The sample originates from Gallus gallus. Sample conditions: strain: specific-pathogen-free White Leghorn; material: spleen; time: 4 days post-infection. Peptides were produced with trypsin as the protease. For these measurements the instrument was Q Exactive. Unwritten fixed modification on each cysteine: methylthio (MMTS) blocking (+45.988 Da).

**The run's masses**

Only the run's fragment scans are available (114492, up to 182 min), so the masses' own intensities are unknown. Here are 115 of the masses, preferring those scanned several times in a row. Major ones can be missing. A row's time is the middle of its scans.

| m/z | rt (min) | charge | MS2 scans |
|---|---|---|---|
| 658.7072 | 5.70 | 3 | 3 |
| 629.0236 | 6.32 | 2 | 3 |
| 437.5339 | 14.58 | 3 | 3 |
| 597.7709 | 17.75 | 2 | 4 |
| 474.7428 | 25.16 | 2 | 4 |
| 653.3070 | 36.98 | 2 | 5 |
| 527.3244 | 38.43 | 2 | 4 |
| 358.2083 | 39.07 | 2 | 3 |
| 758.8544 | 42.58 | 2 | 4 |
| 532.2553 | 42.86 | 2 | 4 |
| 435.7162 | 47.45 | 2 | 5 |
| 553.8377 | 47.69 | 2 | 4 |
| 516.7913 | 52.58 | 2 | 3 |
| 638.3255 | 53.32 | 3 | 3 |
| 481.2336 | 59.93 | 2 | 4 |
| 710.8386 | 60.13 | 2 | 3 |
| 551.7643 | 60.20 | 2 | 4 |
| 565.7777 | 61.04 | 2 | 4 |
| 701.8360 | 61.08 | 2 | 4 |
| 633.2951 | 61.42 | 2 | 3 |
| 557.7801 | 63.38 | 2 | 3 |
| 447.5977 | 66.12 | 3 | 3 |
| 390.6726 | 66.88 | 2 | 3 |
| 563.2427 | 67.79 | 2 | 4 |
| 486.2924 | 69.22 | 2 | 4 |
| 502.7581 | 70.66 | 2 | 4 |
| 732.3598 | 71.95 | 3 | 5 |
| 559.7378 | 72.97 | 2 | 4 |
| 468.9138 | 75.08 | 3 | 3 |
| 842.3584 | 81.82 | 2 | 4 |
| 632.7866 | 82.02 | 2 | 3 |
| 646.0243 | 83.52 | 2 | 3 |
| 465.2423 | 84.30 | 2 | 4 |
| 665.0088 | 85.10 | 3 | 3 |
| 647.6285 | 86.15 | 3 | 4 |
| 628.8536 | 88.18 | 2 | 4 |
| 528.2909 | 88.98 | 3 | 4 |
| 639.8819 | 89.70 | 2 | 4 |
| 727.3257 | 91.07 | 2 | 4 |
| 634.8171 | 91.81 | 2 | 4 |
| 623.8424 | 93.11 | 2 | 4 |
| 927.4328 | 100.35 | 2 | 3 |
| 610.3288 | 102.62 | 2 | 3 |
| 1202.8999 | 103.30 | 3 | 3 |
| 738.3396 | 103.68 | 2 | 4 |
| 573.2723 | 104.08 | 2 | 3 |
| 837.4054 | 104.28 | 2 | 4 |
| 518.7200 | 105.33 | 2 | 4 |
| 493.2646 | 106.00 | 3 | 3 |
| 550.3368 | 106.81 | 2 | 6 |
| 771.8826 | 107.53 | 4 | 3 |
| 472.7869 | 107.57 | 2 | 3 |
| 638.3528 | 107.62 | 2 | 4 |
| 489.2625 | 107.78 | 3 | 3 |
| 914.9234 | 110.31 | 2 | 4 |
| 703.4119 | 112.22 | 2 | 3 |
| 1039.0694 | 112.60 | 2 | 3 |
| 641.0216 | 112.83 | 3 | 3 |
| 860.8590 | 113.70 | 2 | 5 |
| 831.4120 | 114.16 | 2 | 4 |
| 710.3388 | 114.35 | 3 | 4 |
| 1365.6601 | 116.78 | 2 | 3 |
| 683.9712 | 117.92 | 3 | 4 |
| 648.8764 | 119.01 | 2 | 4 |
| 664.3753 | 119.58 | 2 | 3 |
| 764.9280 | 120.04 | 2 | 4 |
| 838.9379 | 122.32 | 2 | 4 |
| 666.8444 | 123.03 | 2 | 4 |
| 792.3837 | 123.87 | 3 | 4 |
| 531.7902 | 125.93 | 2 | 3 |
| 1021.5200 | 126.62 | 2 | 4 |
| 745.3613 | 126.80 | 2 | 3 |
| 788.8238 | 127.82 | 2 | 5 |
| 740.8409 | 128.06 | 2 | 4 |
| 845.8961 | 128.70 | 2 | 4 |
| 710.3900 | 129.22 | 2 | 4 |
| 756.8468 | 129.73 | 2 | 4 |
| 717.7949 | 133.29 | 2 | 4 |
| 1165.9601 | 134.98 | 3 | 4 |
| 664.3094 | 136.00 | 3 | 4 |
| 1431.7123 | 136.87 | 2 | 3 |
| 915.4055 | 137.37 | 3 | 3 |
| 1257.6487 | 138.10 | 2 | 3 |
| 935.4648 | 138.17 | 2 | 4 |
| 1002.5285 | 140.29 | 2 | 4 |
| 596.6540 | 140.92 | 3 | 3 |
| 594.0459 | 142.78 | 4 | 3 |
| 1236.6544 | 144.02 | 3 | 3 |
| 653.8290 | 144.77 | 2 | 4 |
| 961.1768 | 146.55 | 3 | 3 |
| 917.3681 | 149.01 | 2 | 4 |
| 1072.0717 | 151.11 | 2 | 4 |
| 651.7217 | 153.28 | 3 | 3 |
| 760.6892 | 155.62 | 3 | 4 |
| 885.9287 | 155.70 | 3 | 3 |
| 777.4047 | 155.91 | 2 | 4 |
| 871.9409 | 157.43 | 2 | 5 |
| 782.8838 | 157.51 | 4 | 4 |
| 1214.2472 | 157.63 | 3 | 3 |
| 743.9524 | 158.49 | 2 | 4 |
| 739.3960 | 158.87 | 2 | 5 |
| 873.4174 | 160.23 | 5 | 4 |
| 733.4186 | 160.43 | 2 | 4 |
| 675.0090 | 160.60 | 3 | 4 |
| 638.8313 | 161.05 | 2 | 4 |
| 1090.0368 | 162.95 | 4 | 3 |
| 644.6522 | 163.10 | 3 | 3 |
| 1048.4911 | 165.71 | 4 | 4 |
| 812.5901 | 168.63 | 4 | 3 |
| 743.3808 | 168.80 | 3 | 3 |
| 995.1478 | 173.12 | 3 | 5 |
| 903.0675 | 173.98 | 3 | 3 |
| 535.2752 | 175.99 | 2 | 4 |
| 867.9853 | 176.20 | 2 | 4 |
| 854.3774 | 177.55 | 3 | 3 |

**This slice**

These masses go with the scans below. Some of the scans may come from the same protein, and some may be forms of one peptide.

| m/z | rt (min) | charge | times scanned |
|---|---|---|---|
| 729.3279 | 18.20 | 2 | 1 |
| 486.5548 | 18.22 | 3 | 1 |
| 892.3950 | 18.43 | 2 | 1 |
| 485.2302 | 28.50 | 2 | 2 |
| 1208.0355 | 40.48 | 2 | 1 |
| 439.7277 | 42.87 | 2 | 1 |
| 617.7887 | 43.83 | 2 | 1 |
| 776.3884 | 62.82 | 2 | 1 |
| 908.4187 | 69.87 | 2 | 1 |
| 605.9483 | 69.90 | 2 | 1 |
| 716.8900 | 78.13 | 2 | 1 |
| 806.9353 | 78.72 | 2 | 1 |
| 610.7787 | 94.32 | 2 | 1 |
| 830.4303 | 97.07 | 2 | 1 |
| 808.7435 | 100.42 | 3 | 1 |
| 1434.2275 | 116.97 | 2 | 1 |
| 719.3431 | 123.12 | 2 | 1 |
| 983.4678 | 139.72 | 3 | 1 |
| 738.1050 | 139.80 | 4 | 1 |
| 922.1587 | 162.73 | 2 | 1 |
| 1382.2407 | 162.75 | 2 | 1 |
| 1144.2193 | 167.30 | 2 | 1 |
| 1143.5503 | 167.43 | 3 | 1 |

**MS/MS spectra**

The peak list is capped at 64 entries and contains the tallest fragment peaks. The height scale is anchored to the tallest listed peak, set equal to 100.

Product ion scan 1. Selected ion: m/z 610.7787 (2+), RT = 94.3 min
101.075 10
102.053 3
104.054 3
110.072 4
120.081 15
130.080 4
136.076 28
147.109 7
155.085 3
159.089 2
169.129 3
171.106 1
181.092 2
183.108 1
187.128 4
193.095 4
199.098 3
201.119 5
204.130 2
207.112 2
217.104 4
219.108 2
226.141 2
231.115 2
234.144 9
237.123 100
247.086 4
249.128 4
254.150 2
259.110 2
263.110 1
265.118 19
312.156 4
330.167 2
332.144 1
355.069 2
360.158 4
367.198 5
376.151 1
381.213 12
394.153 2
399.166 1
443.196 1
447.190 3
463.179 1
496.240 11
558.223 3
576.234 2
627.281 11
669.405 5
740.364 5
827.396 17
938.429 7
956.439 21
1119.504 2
Peak identities: y2 +SK 234.144, y3 +F 381.213, y4 +D 496.240, y5 +M 627.281, y6 +L 740.364, y7 +S 827.396, y8 +E 956.439, y9 +Y 1119.504, b2 +TY 265.118, y8-H2O 938.429, b3-H2O 376.151, b4-H2O 463.179, a2 237.123, int ESL-H2O 312.156, int ESL 330.167, int LMD 360.158, int SLMD 447.190, imm(M) 104.054, imm(F) 120.081, imm(Y) 136.076
Matches:
1. TYESLMDFSK (99%)
Source protein: Hydroxyacyl-coenzyme A dehydrogenase, mitochondrial (HADH, A0A8V0XIM8)

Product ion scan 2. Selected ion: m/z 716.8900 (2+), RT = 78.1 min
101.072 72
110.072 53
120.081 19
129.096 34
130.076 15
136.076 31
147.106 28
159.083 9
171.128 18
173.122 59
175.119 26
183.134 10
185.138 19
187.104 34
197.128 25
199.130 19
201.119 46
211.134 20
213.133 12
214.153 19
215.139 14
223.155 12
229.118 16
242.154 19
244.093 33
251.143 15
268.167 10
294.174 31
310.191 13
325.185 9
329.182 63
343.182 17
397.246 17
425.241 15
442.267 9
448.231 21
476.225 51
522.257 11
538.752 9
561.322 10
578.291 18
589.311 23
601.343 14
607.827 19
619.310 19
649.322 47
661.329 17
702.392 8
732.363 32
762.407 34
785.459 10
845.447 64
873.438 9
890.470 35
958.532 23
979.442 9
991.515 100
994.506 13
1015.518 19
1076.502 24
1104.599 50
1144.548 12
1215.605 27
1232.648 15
Peak identities: y1 +R 175.119, y5 578.291, y6 +A 649.322, y7 +L 762.407, y8 +Q 890.470, y9 +T 991.515, y10 +I 1104.599, y11 +Q 1232.648, b3 +SLQ 329.182, b4 +I 442.267, y8-NH3 873.438, y11-H2O²⁺ 607.827, b4-NH3 425.241, imm(Q) 101.072
Matches:
1. SLQITQLANSTTR (99%)
Source protein: Hydroxyacyl-coenzyme A dehydrogenase, mitochondrial (HADH, A0A8V0XIM8)

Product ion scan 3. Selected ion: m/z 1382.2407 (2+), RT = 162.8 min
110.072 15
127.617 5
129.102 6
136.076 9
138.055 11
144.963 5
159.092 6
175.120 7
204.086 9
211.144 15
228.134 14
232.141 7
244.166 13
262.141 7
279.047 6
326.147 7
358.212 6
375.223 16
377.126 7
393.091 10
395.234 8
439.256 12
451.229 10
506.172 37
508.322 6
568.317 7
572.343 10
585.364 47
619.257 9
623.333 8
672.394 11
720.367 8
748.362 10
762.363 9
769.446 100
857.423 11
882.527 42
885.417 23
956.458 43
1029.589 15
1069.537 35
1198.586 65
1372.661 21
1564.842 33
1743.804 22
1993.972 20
Peak identities: y2 +DK 262.141, y3 +L 375.223, y5 +PL 585.364, y6 +S 672.394, y7 +P 769.446, y8 +L 882.527, y9 +F 1029.589, b6 748.362, b7 +H 885.417, b8 +A 956.458, b9 +I 1069.537, b10 +E 1198.586, b13²⁺ +PNN 762.363, y1-H2O 129.102, a6 720.367, a7 857.423, int PL 211.144, int PNN 326.147, int PLF 358.212, int PLLD 439.256, int HAIE 451.229, imm(H) 110.072, imm(Y) 136.076, imm(W) 159.092
Matches:
1. YIIDGWHAIEPNNPLFLPSPLLDK selected as M+1 (90%)
Source protein: Hydroxyacyl-coenzyme A dehydrogenase, mitochondrial (HADH, A0A8V0XIM8)

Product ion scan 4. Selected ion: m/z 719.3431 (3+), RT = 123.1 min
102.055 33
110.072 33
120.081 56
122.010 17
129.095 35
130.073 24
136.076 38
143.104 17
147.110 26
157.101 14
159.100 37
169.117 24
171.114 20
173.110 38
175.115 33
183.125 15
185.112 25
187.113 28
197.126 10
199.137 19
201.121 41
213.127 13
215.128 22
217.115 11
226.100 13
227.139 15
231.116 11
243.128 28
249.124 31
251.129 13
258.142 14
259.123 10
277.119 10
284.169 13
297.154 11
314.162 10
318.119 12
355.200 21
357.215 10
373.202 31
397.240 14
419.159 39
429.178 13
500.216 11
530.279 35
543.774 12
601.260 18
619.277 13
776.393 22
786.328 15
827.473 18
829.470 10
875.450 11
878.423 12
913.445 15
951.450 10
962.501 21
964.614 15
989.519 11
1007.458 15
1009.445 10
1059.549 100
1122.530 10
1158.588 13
Peak identities: y2 +HK 284.169, y6 776.393, y7 +V 875.450, y8 +S 962.501, y9 +P 1059.549, y9²⁺ 530.279, b2 +EF 277.119, a1 102.055, a2 249.124, int SGLV 357.215, imm(H) 110.072, imm(F) 120.081, imm(Y) 136.076
Matches:
1. EFCTDSGLVVPSVSYELHK (90%)
Source protein: Enhancer of mRNA-decapping protein 3 (EDC3, Q5ZLS2)

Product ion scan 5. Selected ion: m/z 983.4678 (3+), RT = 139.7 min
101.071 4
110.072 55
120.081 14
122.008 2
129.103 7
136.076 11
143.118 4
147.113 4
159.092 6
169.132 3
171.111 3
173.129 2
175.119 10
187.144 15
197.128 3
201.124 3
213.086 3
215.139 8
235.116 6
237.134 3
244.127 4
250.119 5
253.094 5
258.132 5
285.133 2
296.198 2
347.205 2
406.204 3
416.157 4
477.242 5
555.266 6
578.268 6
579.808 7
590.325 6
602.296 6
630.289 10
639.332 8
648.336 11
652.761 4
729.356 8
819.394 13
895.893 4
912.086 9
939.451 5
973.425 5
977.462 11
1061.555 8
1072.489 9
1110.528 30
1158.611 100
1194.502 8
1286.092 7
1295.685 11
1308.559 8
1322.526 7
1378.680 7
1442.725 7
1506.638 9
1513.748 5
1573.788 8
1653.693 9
Peak identities: y1 +R 175.119, y4 +SGS 406.204, y5 +A 477.242, y6 +L 590.325, y10 1061.555, y11 +P 1158.611, y11²⁺ 579.808, y12 +H 1295.685, y12²⁺ 648.336, y13 +F 1442.725, y20²⁺ 1110.528, y23²⁺ +DHV 1286.092, y24³⁺ +Y 912.086, b2 +TL 215.139, b5 +YDH 630.289, b6 +V 729.356, b8 +DE 973.425, b9 +V 1072.489, b11 +TC 1322.526, b13 +LA 1506.638, b15²⁺ +FH 895.893, y12-H2O²⁺ 639.332, b2-H2O 197.128, b10-H2O²⁺ 578.268, b11-H2O²⁺ 652.761, a2 187.144, a5 602.296, p-H2O³⁺ 977.462, int VT-CO 173.129, int VT 201.124, int HV 237.134, int DH 253.094, int FH 285.133, int YDH 416.157, imm(Q) 101.071, imm(H) 110.072, imm(F) 120.081, imm(Y) 136.076
Matches:
1. TLYDHVDEVTCLAFHPTEQILASGSR (99%)
Source protein: Cleavage stimulation factor subunit 1 (CSTF1, E1C3Q4)

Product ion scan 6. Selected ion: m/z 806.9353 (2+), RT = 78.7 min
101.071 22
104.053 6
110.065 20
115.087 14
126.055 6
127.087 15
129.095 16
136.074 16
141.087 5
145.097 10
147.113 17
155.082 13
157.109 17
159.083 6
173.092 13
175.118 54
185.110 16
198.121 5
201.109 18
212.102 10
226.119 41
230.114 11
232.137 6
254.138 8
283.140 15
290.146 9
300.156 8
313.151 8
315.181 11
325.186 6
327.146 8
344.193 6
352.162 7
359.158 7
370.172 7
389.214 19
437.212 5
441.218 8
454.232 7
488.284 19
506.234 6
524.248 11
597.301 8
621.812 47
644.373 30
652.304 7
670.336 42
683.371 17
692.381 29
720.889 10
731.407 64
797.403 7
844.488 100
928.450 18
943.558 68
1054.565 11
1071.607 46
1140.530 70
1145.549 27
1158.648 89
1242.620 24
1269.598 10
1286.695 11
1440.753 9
Peak identities: y1 +R 175.118, y2 +D 290.146, y3 +V 389.214, y4 +V 488.284, y6 +GV 644.373, y7 +S 731.407, y8 +L 844.488, y9 +V 943.558, y10 +Q 1071.607, y11 +S 1158.648, y12 +Q 1286.695, y13²⁺ +P 692.381, y14²⁺ +G 720.889, b2 +TA 173.092, b3 +G 230.114, y1-H2O 157.109, y13-H2O²⁺ 683.371, b2-H2O 155.082, b3-H2O 212.102, b5-H2O 437.212, b6-H2O 524.248, b7-H2O 652.304, a2 145.097, int PQ 226.119, int GPQ 283.140, int PQS 313.151, int GPQS 370.172, imm(Q) 101.071
Matches:
1. TAGPQSQVLSGVVVDR (99%)
Source protein: Alpha-adducin (ADD1, A0A8V0YW97)

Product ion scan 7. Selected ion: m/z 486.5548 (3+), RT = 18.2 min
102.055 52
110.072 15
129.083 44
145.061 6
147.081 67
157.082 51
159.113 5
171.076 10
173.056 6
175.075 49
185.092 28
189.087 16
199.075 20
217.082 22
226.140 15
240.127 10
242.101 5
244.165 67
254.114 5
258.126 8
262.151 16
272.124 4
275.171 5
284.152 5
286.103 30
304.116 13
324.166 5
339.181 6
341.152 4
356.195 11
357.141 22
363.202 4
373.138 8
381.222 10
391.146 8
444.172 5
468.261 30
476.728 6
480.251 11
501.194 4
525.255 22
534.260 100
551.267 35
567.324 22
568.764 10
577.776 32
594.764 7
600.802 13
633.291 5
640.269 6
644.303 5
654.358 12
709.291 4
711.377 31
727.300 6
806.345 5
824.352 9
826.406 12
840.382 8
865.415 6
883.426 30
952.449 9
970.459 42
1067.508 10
Peak identities: y2 +PK 244.165, y3 +H 381.222, y4 +S 468.261, y5 +V 567.324, y6 +S 654.358, y7 +G 711.377, y7²⁺ 356.195, y8 +D 826.406, y9 +G 883.426, y10 +S 970.459, y11 +P 1067.508, y11²⁺ 534.260, y12²⁺ +S 577.776, b3 +SSE 304.116, b4 +S 391.146, y9-H2O 865.415, y10-H2O 952.449, y10-H2O²⁺ 476.728, y11-H2O²⁺ 525.255, y13-H2O²⁺ 633.291, b3-H2O 286.103, b4-H2O 373.138, int SG 145.061, int GD 173.056, int SP 185.092, int SE-CO 189.087, int SE 217.082, int SPS-H2O 254.114, int SPS 272.124, int VSH 324.166, int PSGD 357.141, int PSGDGS 501.194, imm(E) 102.055, imm(H) 110.072
Matches:
1. SSESPSGDGSVSHPK (99%)
Source protein: Alpha-adducin (ADD1, A0A8V0YW97)

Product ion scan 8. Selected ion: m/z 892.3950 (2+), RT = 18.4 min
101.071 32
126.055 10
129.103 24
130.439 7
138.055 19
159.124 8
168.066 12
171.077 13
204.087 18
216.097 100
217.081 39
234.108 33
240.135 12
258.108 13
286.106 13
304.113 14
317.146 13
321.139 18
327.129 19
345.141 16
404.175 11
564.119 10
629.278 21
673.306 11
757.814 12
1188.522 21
Peak identities: y2 +QS 234.108, y3 +S 321.139, b2 +ES 217.081, b3 +Q 345.141, y2-H2O 216.097, y3-NH3 304.113, y4-H2O 404.175, b3-H2O 327.129, b12-H2O²⁺ 629.278, a3 317.146, imm(Q) 101.071
Matches:
1. ESQKPTETEASSSTSQS (90%)
Source protein: Death-inducer obliterator 1 (DIDO1, A0A8V0ZVZ7)

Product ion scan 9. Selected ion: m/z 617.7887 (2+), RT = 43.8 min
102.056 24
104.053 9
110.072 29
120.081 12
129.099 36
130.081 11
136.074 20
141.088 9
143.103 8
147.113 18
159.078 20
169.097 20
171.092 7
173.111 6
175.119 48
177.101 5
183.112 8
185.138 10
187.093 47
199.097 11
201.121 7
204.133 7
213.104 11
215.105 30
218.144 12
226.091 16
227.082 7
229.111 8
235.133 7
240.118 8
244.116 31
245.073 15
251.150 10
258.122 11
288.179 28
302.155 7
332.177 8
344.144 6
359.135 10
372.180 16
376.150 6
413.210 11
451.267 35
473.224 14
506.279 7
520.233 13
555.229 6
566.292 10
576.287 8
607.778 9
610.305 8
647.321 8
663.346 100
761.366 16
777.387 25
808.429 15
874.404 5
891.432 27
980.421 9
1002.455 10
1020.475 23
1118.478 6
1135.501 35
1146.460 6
Peak identities: y1 +R 175.119, y3 +YL 451.267, y4 +D 566.292, y5 +P 663.346, y5²⁺ 332.177, y6 +N 777.387, y7 +N 891.432, y8 +E 1020.475, y9 +D 1135.501, b2 +VD 215.105, b3 +E 344.144, y7-NH3 874.404, y8-H2O 1002.455, y9-NH3 1118.478, int PDY 376.150, imm(E) 102.056, imm(Y) 136.074
Matches:
1. VDENNPDYLR (99%)
Source protein: Alpha-adducin (ADD1, A0A8V0YW97)

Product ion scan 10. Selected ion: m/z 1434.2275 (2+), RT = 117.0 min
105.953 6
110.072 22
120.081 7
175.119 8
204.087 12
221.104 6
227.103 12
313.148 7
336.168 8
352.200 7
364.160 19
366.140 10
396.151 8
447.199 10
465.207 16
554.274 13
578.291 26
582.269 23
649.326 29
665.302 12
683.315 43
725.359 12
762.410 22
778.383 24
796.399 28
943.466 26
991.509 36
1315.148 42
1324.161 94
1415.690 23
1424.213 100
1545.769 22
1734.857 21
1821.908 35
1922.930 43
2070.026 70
Peak identities: y1 +R 175.119, y5 578.291, y6 +A 649.326, y7 +L 762.410, y9 +TQ 991.509, y17 1821.908, y19 +FT 2070.026, y24²⁺ 1324.161, b5 582.269, b6 +T 683.315, b7 +I 796.399, b8 +F 943.466, y24-H2O²⁺ 1315.148, b6-H2O 665.302, b7-H2O 778.383, a5 554.274, p-H2O²⁺ 1424.213, int PE 227.103, int HTI 352.200, int PEH 364.160, int PEHT 465.207, int PEHTIF 725.359, imm(H) 110.072, imm(F) 120.081
Matches:
1. FAPEHTIFTSNTSSLQITQLANSTTR selected as M+2 (90%)
Source protein: Hydroxyacyl-coenzyme A dehydrogenase, mitochondrial (HADH, A0A8V0XIM8)

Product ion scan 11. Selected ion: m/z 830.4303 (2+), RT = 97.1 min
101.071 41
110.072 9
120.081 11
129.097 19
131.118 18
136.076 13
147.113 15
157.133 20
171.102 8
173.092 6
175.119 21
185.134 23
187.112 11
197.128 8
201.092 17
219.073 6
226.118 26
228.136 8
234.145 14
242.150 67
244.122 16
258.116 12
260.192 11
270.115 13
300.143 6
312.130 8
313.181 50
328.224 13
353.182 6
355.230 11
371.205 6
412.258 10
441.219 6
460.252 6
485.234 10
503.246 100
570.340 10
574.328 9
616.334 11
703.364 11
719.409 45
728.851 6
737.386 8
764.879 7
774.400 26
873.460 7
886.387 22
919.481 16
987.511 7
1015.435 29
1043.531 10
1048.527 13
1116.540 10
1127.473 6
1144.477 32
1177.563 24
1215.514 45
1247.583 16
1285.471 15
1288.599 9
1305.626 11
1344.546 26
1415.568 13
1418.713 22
Peak identities: y1 +K 147.113, y2 +L 260.192, y6 719.409, y8 +AE 919.481, y8²⁺ 460.252, y9 +E 1048.527, y10 +E 1177.563, y11 +Q 1305.626, y12 +L 1418.713, b2 +IQ 242.150, b3 +L 355.230, y11-NH3 1288.599, y13-H2O²⁺ 764.879, imm(Q) 101.071, imm(F) 120.081
Matches:
1. IQLQEEAEPSQFLK (99%)
Source protein: Death-inducer obliterator 1 (DIDO1, A0A8V0ZVZ7)
Looks chimeric with: ALQVMENVASLPGDSK (2+), giving y2 234.145, y5 503.246, y7 703.364, y8 774.400, y9 873.460, y10 987.511, y12 1247.583

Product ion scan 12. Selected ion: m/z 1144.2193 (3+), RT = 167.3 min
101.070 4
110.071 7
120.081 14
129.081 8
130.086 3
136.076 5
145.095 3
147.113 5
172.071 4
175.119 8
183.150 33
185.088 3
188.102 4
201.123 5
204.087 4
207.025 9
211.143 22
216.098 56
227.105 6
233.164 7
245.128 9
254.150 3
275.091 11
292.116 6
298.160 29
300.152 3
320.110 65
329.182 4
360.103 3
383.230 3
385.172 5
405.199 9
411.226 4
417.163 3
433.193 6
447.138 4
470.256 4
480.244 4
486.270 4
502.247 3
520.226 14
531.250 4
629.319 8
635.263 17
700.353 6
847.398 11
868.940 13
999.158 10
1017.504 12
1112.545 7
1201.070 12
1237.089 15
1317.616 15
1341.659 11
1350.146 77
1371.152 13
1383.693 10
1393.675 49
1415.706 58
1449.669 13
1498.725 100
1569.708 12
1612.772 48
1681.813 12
Peak identities: y1 +K 147.113, y3 +EE 405.199, y4 +D 520.226, y5 +D 635.263, y7 +LV 847.398, y9 +GI 1017.504, y11 +YH 1317.616, y13 +HD 1569.708, y22²⁺ 1237.089, y24²⁺ +PE 1350.146, y25²⁺ +S 1393.675, y27²⁺ +PI 1498.725, b2 +CG 207.025, b3 +L 320.110, b4 +L 433.193, y1-NH3 130.086, a3 292.116, int LP-CO 183.150, int IS 201.123, int LP 211.143, int LGE 300.152, int DDE 360.103, int SPEA 385.172, int PEAL 411.226, imm(H) 110.071, imm(Y) 136.076
Matches:
1. CGLLPISPEALSLGEVAYHDYHGILVDDEEK selected as M+2 (90%)
Source protein: Alpha-adducin (ADD1, A0A8V0YW97)

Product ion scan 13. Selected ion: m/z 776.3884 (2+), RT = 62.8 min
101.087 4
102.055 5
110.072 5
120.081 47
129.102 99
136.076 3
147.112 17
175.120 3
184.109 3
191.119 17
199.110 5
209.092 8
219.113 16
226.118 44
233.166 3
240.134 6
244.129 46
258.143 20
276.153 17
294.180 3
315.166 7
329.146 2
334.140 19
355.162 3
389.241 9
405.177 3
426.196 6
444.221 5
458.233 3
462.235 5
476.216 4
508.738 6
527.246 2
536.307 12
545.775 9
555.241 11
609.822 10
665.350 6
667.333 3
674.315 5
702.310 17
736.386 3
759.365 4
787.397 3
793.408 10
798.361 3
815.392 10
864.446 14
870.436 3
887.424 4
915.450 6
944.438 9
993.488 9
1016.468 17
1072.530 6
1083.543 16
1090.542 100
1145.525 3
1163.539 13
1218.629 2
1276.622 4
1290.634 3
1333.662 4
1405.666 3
Peak identities: y1 +K 147.112, y2 +E 276.153, y3 +I 389.241, y4 +F 536.307, y5 +E 665.350, y6 +A 736.386, y7 +G 793.408, y8 +A 864.446, y9 +E 993.488, y10 +P 1090.542, y10²⁺ 545.775, y11 +K 1218.629, y11²⁺ 609.822, y12 +D 1333.662, y12²⁺ 667.333, b2 +FA 219.113, b3 +D 334.140, b4 +K 462.235, b7 +PEA 759.365, b9 +GA 887.424, b9²⁺ 444.221, b10 +E 1016.468, b10²⁺ 508.738, b11 +F 1163.539, b12 +I 1276.622, b13 +E 1405.666, y1-H2O 129.102, y2-H2O 258.143, y10-H2O 1072.530, b11-H2O 1145.525, a2 191.119, int DK 244.129, int ADK 315.166, int EAGA 329.146, int PEAG 355.162, int GAEF 405.177, int PEAGA 426.196, int PEAGAE 555.241, imm(E) 102.055, imm(F) 120.081
Matches:
1. FADKPEAGAEFIEK (99%)
Source protein: Hydroxyacyl-coenzyme A dehydrogenase, mitochondrial (HADH, A0A8V0XIM8)

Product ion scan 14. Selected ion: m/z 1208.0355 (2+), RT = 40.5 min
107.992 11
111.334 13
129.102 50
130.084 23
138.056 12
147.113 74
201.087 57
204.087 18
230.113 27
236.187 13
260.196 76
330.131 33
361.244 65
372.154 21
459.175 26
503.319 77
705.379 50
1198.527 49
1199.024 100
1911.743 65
Peak identities: y1 +K 147.113, y2 +L 260.196, y3 +T 361.244, y5 +AA 503.319, y7 +SD 705.379, b2 +AE 201.087, b3 +E 330.131, b4 +E 459.175, b16 1911.743, y1-H2O 129.102, y1-NH3 130.084, p-H2O²⁺ 1198.527, p-NH3²⁺ 1199.024, int TQ 230.113, int QQD 372.154
Matches:
1. AEEETQQDQTYRDDSDAATLK selected as M+1 (90%)
Source protein: Alpha-adducin (ADD1, A0A8V0YW97)

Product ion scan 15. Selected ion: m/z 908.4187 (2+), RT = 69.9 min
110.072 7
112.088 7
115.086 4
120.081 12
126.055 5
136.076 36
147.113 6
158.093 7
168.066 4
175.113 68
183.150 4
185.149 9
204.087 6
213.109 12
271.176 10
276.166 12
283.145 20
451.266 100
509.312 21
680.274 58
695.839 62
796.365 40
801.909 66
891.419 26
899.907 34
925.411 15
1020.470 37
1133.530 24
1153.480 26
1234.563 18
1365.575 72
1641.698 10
Against scan 9, the neutral mass is about 581.26 Da heavier. Recurring here: scan 9's y3, y7 and y8. Moved by the same mass: that scan's b2 to 796.365 (b6 here), b3 to 925.411 (b7 here).
Peak identities: y3 +YLR 451.266, y7 891.419, y8 +E 1020.470, y10 +VD 1234.563, y11²⁺ +R 695.839, b6 796.365, b7 +E 925.411, b9 +NN 1153.480, b11 +PD 1365.575, b13 +YL 1641.698, y1-NH3 158.093, y2-NH3 271.176, a2 283.145, p-NH3²⁺ 899.907, imm(R-NH3) 112.088, imm(F) 120.081, imm(Y) 136.076
Matches:
1. YFDRVDENNPDYLR (99%)
Source protein: Alpha-adducin (ADD1, A0A8V0YW97)

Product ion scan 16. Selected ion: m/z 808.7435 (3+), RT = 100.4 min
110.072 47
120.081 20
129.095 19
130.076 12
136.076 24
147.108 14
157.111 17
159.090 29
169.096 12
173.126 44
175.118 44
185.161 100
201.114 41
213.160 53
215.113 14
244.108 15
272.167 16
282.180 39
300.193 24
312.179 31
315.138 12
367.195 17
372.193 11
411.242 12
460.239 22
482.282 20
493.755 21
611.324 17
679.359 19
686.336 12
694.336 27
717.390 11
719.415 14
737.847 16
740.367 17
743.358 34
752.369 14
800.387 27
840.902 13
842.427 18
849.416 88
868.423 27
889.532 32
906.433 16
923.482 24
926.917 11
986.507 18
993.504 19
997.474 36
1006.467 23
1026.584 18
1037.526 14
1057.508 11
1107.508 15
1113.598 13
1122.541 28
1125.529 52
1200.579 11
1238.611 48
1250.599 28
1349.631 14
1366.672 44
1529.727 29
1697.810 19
Peak identities: y1 +R 175.118, y2 +H 312.179, y3 +V 411.242, y4 +A 482.282, y5 +E 611.324, y6 +E 740.367, y7 +Q 868.423, y8 +E 997.474, y9 +Q 1125.529, y10 +L 1238.611, y11 +Q 1366.672, y12 +Y 1529.727, y14 +PA 1697.810, y14²⁺ 849.416, y15²⁺ +N 906.433, y17²⁺ +AE 1006.467, b2 +VL 213.160, b3 +S 300.193, y9-H2O 1107.508, y11-NH3 1349.631, y14-NH3²⁺ 840.902, b3-H2O 282.180, a2 185.161, int PA 169.096, imm(H) 110.072, imm(Y) 136.076
Matches:
1. VLSIAENPAYQLQEQEEAVHR (99%)
Source protein: Large ribosomal subunit protein mL37 (MRPL37, Q5ZI69)

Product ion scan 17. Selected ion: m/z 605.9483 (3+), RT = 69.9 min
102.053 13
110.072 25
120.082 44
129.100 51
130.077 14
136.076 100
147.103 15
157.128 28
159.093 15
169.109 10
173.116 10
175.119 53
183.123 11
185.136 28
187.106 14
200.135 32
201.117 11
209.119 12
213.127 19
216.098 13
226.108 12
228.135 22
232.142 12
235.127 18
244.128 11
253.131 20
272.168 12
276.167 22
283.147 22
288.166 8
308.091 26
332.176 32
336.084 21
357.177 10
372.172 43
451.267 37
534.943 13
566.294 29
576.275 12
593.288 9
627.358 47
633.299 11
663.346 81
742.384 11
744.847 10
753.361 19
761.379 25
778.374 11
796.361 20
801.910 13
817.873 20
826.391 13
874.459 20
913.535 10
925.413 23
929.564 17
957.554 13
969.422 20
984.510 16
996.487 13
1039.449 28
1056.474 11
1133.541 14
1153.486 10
Same neutral mass as scan 15, at another charge and at about the same time. The peaks in common include that scan's b6, b7, b9 and y3.
Peak identities: y1 +R 175.119, y3 +YL 451.267, y4 +D 566.294, y5 +P 663.346, y5²⁺ 332.176, b6 796.361, b7 +E 925.413, b8 +N 1039.449, b9 +N 1153.486, y12-NH3²⁺ 744.847, a2 283.147, imm(F) 120.082, imm(Y) 136.076
Matches:
1. YFDRVDENNPDYLR (99%)
Source protein: Alpha-adducin (ADD1, A0A8V0YW97)

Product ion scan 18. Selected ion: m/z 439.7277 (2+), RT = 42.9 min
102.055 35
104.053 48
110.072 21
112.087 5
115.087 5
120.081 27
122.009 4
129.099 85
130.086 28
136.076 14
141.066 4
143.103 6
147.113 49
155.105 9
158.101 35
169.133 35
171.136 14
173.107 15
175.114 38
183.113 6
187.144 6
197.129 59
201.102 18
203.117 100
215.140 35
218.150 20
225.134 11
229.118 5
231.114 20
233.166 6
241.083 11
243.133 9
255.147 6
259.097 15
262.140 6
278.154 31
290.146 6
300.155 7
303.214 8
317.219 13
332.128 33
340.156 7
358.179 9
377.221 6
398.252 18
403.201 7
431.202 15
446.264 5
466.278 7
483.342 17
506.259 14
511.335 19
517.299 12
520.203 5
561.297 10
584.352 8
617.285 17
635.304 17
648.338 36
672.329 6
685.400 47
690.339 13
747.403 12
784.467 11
Peak identities: y1 +K 147.113, y2 +A 218.150, y3 +V 317.219, y4 +E 446.264, y5 +A 517.299, y6 +M 648.338, y7 +V 747.403, b2 +MV 231.114, y1-NH3 130.086, imm(E) 102.055, imm(M) 104.053
Matches:
1. MVMAEVAK (99%)
Source protein: 1-acyl-sn-glycerol-3-phosphate acyltransferase (AGPAT2, A0A8V1AKE3)

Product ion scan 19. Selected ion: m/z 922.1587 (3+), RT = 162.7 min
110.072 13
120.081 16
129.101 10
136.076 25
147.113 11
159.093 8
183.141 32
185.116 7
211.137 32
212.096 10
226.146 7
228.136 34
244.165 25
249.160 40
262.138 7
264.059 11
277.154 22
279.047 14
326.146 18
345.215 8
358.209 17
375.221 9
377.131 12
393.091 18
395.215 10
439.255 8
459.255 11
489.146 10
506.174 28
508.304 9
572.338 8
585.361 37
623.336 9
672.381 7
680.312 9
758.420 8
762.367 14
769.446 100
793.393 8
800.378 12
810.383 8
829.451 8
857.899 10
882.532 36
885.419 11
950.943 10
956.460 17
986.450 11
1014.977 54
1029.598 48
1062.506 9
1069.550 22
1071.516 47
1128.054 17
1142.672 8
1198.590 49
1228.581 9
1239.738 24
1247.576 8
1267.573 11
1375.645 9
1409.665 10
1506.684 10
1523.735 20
Peak identities: y1 +K 147.113, y2 +D 262.138, y3 +L 375.221, y5 +PL 585.361, y6 +S 672.381, y7 +P 769.446, y8 +L 882.532, y9 +F 1029.598, y10 +L 1142.672, y11 +P 1239.738, b2 +YI 277.154, b7 885.419, b8 +A 956.460, b9 +I 1069.550, b10 +E 1198.590, b12 +PN 1409.665, b13 +N 1523.735, b13²⁺ 762.367, y1-H2O 129.101, b13-NH3 1506.684, a2 249.160, int PNN 326.146, int PLLD 439.255, int PSPLLD 623.336, imm(H) 110.072, imm(F) 120.081, imm(Y) 136.076, imm(W) 159.093
Matches:
1. YIIDGWHAIEPNNPLFLPSPLLDK selected as M+2 (99%)
Source protein: Hydroxyacyl-coenzyme A dehydrogenase, mitochondrial (HADH, A0A8V0XIM8)

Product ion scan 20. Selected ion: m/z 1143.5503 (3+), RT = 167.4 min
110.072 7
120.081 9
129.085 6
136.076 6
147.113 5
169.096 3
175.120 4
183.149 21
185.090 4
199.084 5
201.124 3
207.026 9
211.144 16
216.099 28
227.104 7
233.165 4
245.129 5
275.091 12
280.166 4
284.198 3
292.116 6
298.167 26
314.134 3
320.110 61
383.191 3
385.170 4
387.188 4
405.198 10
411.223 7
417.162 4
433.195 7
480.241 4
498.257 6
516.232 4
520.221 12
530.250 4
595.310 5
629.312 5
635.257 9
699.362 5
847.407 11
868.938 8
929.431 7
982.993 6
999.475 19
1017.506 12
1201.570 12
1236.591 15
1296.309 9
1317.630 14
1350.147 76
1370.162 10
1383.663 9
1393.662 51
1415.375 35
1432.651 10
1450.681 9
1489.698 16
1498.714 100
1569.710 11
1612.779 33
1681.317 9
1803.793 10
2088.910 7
Peak identities: y1 +K 147.113, y3 +EE 405.198, y4 +D 520.221, y5 +D 635.257, y7 +LV 847.407, y9 +GI 1017.506, y11 +YH 1317.630, y12 +D 1432.651, y13 +H 1569.710, y15 +AY 1803.793, y18 +GEV 2088.910, y21²⁺ +LSL 1201.570, y24²⁺ +PEA 1350.147, y25²⁺ +S 1393.662, y27²⁺ +PI 1498.714, b2 +CG 207.026, b3 +L 320.110, b4 +L 433.195, b5 +P 530.250, y3-H2O 387.188, y27-H2O²⁺ 1489.698, a3 292.116, int LP-CO 183.149, int SP 185.090, int IS 201.124, int LP 211.144, int PE 227.104, int GLL 284.198, int SPE 314.134, int SPEA 385.170, int PEAL 411.223, int PEALS 498.257, int PISPEA 595.310, imm(H) 110.072, imm(Y) 136.076
Matches:
1. CGLLPISPEALSLGEVAYHDYHGILVDDEEK (99%)
Source protein: Alpha-adducin (ADD1, A0A8V0YW97)

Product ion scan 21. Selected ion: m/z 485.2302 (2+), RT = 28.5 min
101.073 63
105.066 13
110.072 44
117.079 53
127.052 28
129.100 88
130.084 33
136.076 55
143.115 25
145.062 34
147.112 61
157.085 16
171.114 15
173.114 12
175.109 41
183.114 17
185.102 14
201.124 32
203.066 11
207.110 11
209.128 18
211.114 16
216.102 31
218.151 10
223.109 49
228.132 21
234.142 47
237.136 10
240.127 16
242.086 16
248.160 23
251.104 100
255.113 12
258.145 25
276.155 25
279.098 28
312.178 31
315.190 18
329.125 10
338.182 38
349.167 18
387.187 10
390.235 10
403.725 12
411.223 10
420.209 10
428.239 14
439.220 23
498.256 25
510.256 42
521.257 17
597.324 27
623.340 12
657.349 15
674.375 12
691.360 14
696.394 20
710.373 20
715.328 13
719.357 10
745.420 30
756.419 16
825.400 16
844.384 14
Peak identities: y1 +K 147.112, y2 +E 276.155, y3 +Y 439.220, y4 +A 510.256, y5 +I 623.340, y6 +S 710.373, y7 +D 825.400, b2 +GS 145.062, y1-NH3 130.084, y2-H2O 258.145, b2-H2O 127.052, int DSIA 387.187, imm(Y) 136.076
Matches:
1. GSDSIAYEK (99%)
Source protein: Alpha-adducin (ADD1, A0A8V0YW97)

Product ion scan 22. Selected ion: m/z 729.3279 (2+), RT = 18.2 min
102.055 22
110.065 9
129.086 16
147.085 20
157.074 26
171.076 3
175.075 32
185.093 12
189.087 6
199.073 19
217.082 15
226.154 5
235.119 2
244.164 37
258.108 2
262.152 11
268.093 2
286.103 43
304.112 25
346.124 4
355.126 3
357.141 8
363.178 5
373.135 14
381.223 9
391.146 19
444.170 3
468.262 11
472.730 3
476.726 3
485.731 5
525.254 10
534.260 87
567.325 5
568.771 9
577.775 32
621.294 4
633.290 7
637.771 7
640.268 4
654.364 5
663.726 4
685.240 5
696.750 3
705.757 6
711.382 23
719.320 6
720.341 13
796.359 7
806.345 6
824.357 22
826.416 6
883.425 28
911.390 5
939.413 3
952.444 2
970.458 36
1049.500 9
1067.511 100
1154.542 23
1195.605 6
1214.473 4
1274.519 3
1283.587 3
The same neutral mass as scan 7, at another charge and at about the same time. Recurring here: scan 7's y6, y7, y8, y9, y10, y11, y11²⁺ and y12²⁺.
Peak identities: y2 +PK 244.164, y3 +H 381.223, y4 +S 468.262, y5 +V 567.325, y6 +S 654.364, y7 +G 711.382, y8 +D 826.416, y9 +G 883.425, y10 +S 970.458, y10²⁺ 485.731, y11 +P 1067.511, y11²⁺ 534.260, y12 +S 1154.542, y12²⁺ 577.775, y13 +E 1283.587, b3 +SSE 304.112, b4 +S 391.146, y2-H2O 226.154, y10-H2O 952.444, y10-H2O²⁺ 476.726, y11-H2O 1049.500, y11-H2O²⁺ 525.254, y12-H2O²⁺ 568.771, y13-H2O²⁺ 633.290, b3-H2O 286.103, b4-H2O 373.135, int SP 185.093, int SE-CO 189.087, int SE-H2O 199.073, int SE 217.082, int HP 235.119, int PSGD 357.141, imm(E) 102.055
Matches:
1. SSESPSGDGSVSHPK (99%)
Source protein: Alpha-adducin (ADD1, A0A8V0YW97)

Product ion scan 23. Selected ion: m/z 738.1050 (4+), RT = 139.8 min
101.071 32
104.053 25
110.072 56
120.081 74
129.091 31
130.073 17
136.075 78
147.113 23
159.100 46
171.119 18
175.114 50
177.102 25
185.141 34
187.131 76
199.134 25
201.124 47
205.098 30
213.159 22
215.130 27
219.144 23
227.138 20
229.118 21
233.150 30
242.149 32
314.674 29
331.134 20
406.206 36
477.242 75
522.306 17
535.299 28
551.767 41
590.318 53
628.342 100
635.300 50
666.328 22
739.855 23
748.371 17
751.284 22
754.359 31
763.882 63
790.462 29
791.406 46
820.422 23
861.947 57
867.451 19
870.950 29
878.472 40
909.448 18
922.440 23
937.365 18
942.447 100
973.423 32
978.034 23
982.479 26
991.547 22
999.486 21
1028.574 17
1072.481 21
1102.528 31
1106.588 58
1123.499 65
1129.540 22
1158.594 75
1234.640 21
Peak identities: y4 406.206, y5 +A 477.242, y6 +L 590.318, y11 1158.594, b8 973.423, b9 +V 1072.481, b19²⁺ 1123.499, imm(Q) 101.071, imm(H) 110.072, imm(F) 120.081, imm(Y) 136.075
Matches:
1. TLYDHVDEVTCLAFHPTEQILASGSR selected as M+1 (90%)
Source protein: Cleavage stimulation factor subunit 1 (CSTF1, E1C3Q4)

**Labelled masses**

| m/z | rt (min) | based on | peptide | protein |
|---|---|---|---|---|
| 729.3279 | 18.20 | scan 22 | SSESPSGDGSVSHPK | ADD1 |
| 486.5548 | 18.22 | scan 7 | SSESPSGDGSVSHPK | ADD1 |
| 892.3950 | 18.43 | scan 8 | ESQKPTETEASSSTSQS | DIDO1 |
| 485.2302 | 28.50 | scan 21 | GSDSIAYEK | ADD1 |
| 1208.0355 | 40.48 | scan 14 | AEEETQQDQTYRDDSDAATLK selected as M+1 | ADD1 |
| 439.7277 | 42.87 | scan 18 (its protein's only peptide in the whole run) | MVMAEVAK | AGPAT2 (rests on one peptide) |
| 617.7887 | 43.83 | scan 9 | VDENNPDYLR | ADD1 |
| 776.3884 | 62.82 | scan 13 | FADKPEAGAEFIEK | HADH |
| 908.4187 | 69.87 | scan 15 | YFDRVDENNPDYLR | ADD1 |
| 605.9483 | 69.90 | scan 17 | YFDRVDENNPDYLR | ADD1 |
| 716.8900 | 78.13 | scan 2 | SLQITQLANSTTR | HADH |
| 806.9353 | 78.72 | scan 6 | TAGPQSQVLSGVVVDR | ADD1 |
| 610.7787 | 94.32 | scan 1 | TYESLMDFSK | HADH |
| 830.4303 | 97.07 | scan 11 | IQLQEEAEPSQFLK | DIDO1 |
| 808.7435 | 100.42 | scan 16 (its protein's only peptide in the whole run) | VLSIAENPAYQLQEQEEAVHR | MRPL37 (rests on one peptide) |
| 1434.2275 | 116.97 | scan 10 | FAPEHTIFTSNTSSLQITQLANSTTR selected as M+2 | HADH |
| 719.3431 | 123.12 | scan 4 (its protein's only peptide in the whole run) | EFCTDSGLVVPSVSYELHK | EDC3 (rests on one peptide) |
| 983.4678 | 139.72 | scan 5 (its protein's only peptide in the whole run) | TLYDHVDEVTCLAFHPTEQILASGSR | CSTF1 (rests on one peptide) |
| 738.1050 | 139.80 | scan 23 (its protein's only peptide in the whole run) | TLYDHVDEVTCLAFHPTEQILASGSR selected as M+1 | CSTF1 (rests on one peptide) |
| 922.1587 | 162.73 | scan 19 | YIIDGWHAIEPNNPLFLPSPLLDK selected as M+2 | HADH |
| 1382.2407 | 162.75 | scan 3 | YIIDGWHAIEPNNPLFLPSPLLDK selected as M+1 | HADH |
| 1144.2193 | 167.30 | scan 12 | CGLLPISPEALSLGEVAYHDYHGILVDDEEK selected as M+2 | ADD1 |
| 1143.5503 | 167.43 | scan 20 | CGLLPISPEALSLGEVAYHDYHGILVDDEEK | ADD1 |

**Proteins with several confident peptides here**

- Scans 1, 2, 3, 10, 13 and 19: 5 peptides of Hydroxyacyl-coenzyme A dehydrogenase, mitochondrial (HADH, A0A8V0XIM8). These scans cover residues 150-163, 205-230, 261-270 and 340-363 of its 382 residues.
- Scans 6, 7, 9, 12, 14, 15, 17, 20, 21 and 22: 7 peptides of Alpha-adducin (ADD1, A0A8V0YW97). These scans cover residues 24-37, 132-140, 253-283, 355-369, 516-531 and 678-698 of its 797 residues.
- Scans 8 and 11: 2 peptides of Death-inducer obliterator 1 (DIDO1, A0A8V0ZVZ7). These scans cover residues 1408-1421 and 2477-2493 of its 2493 residues.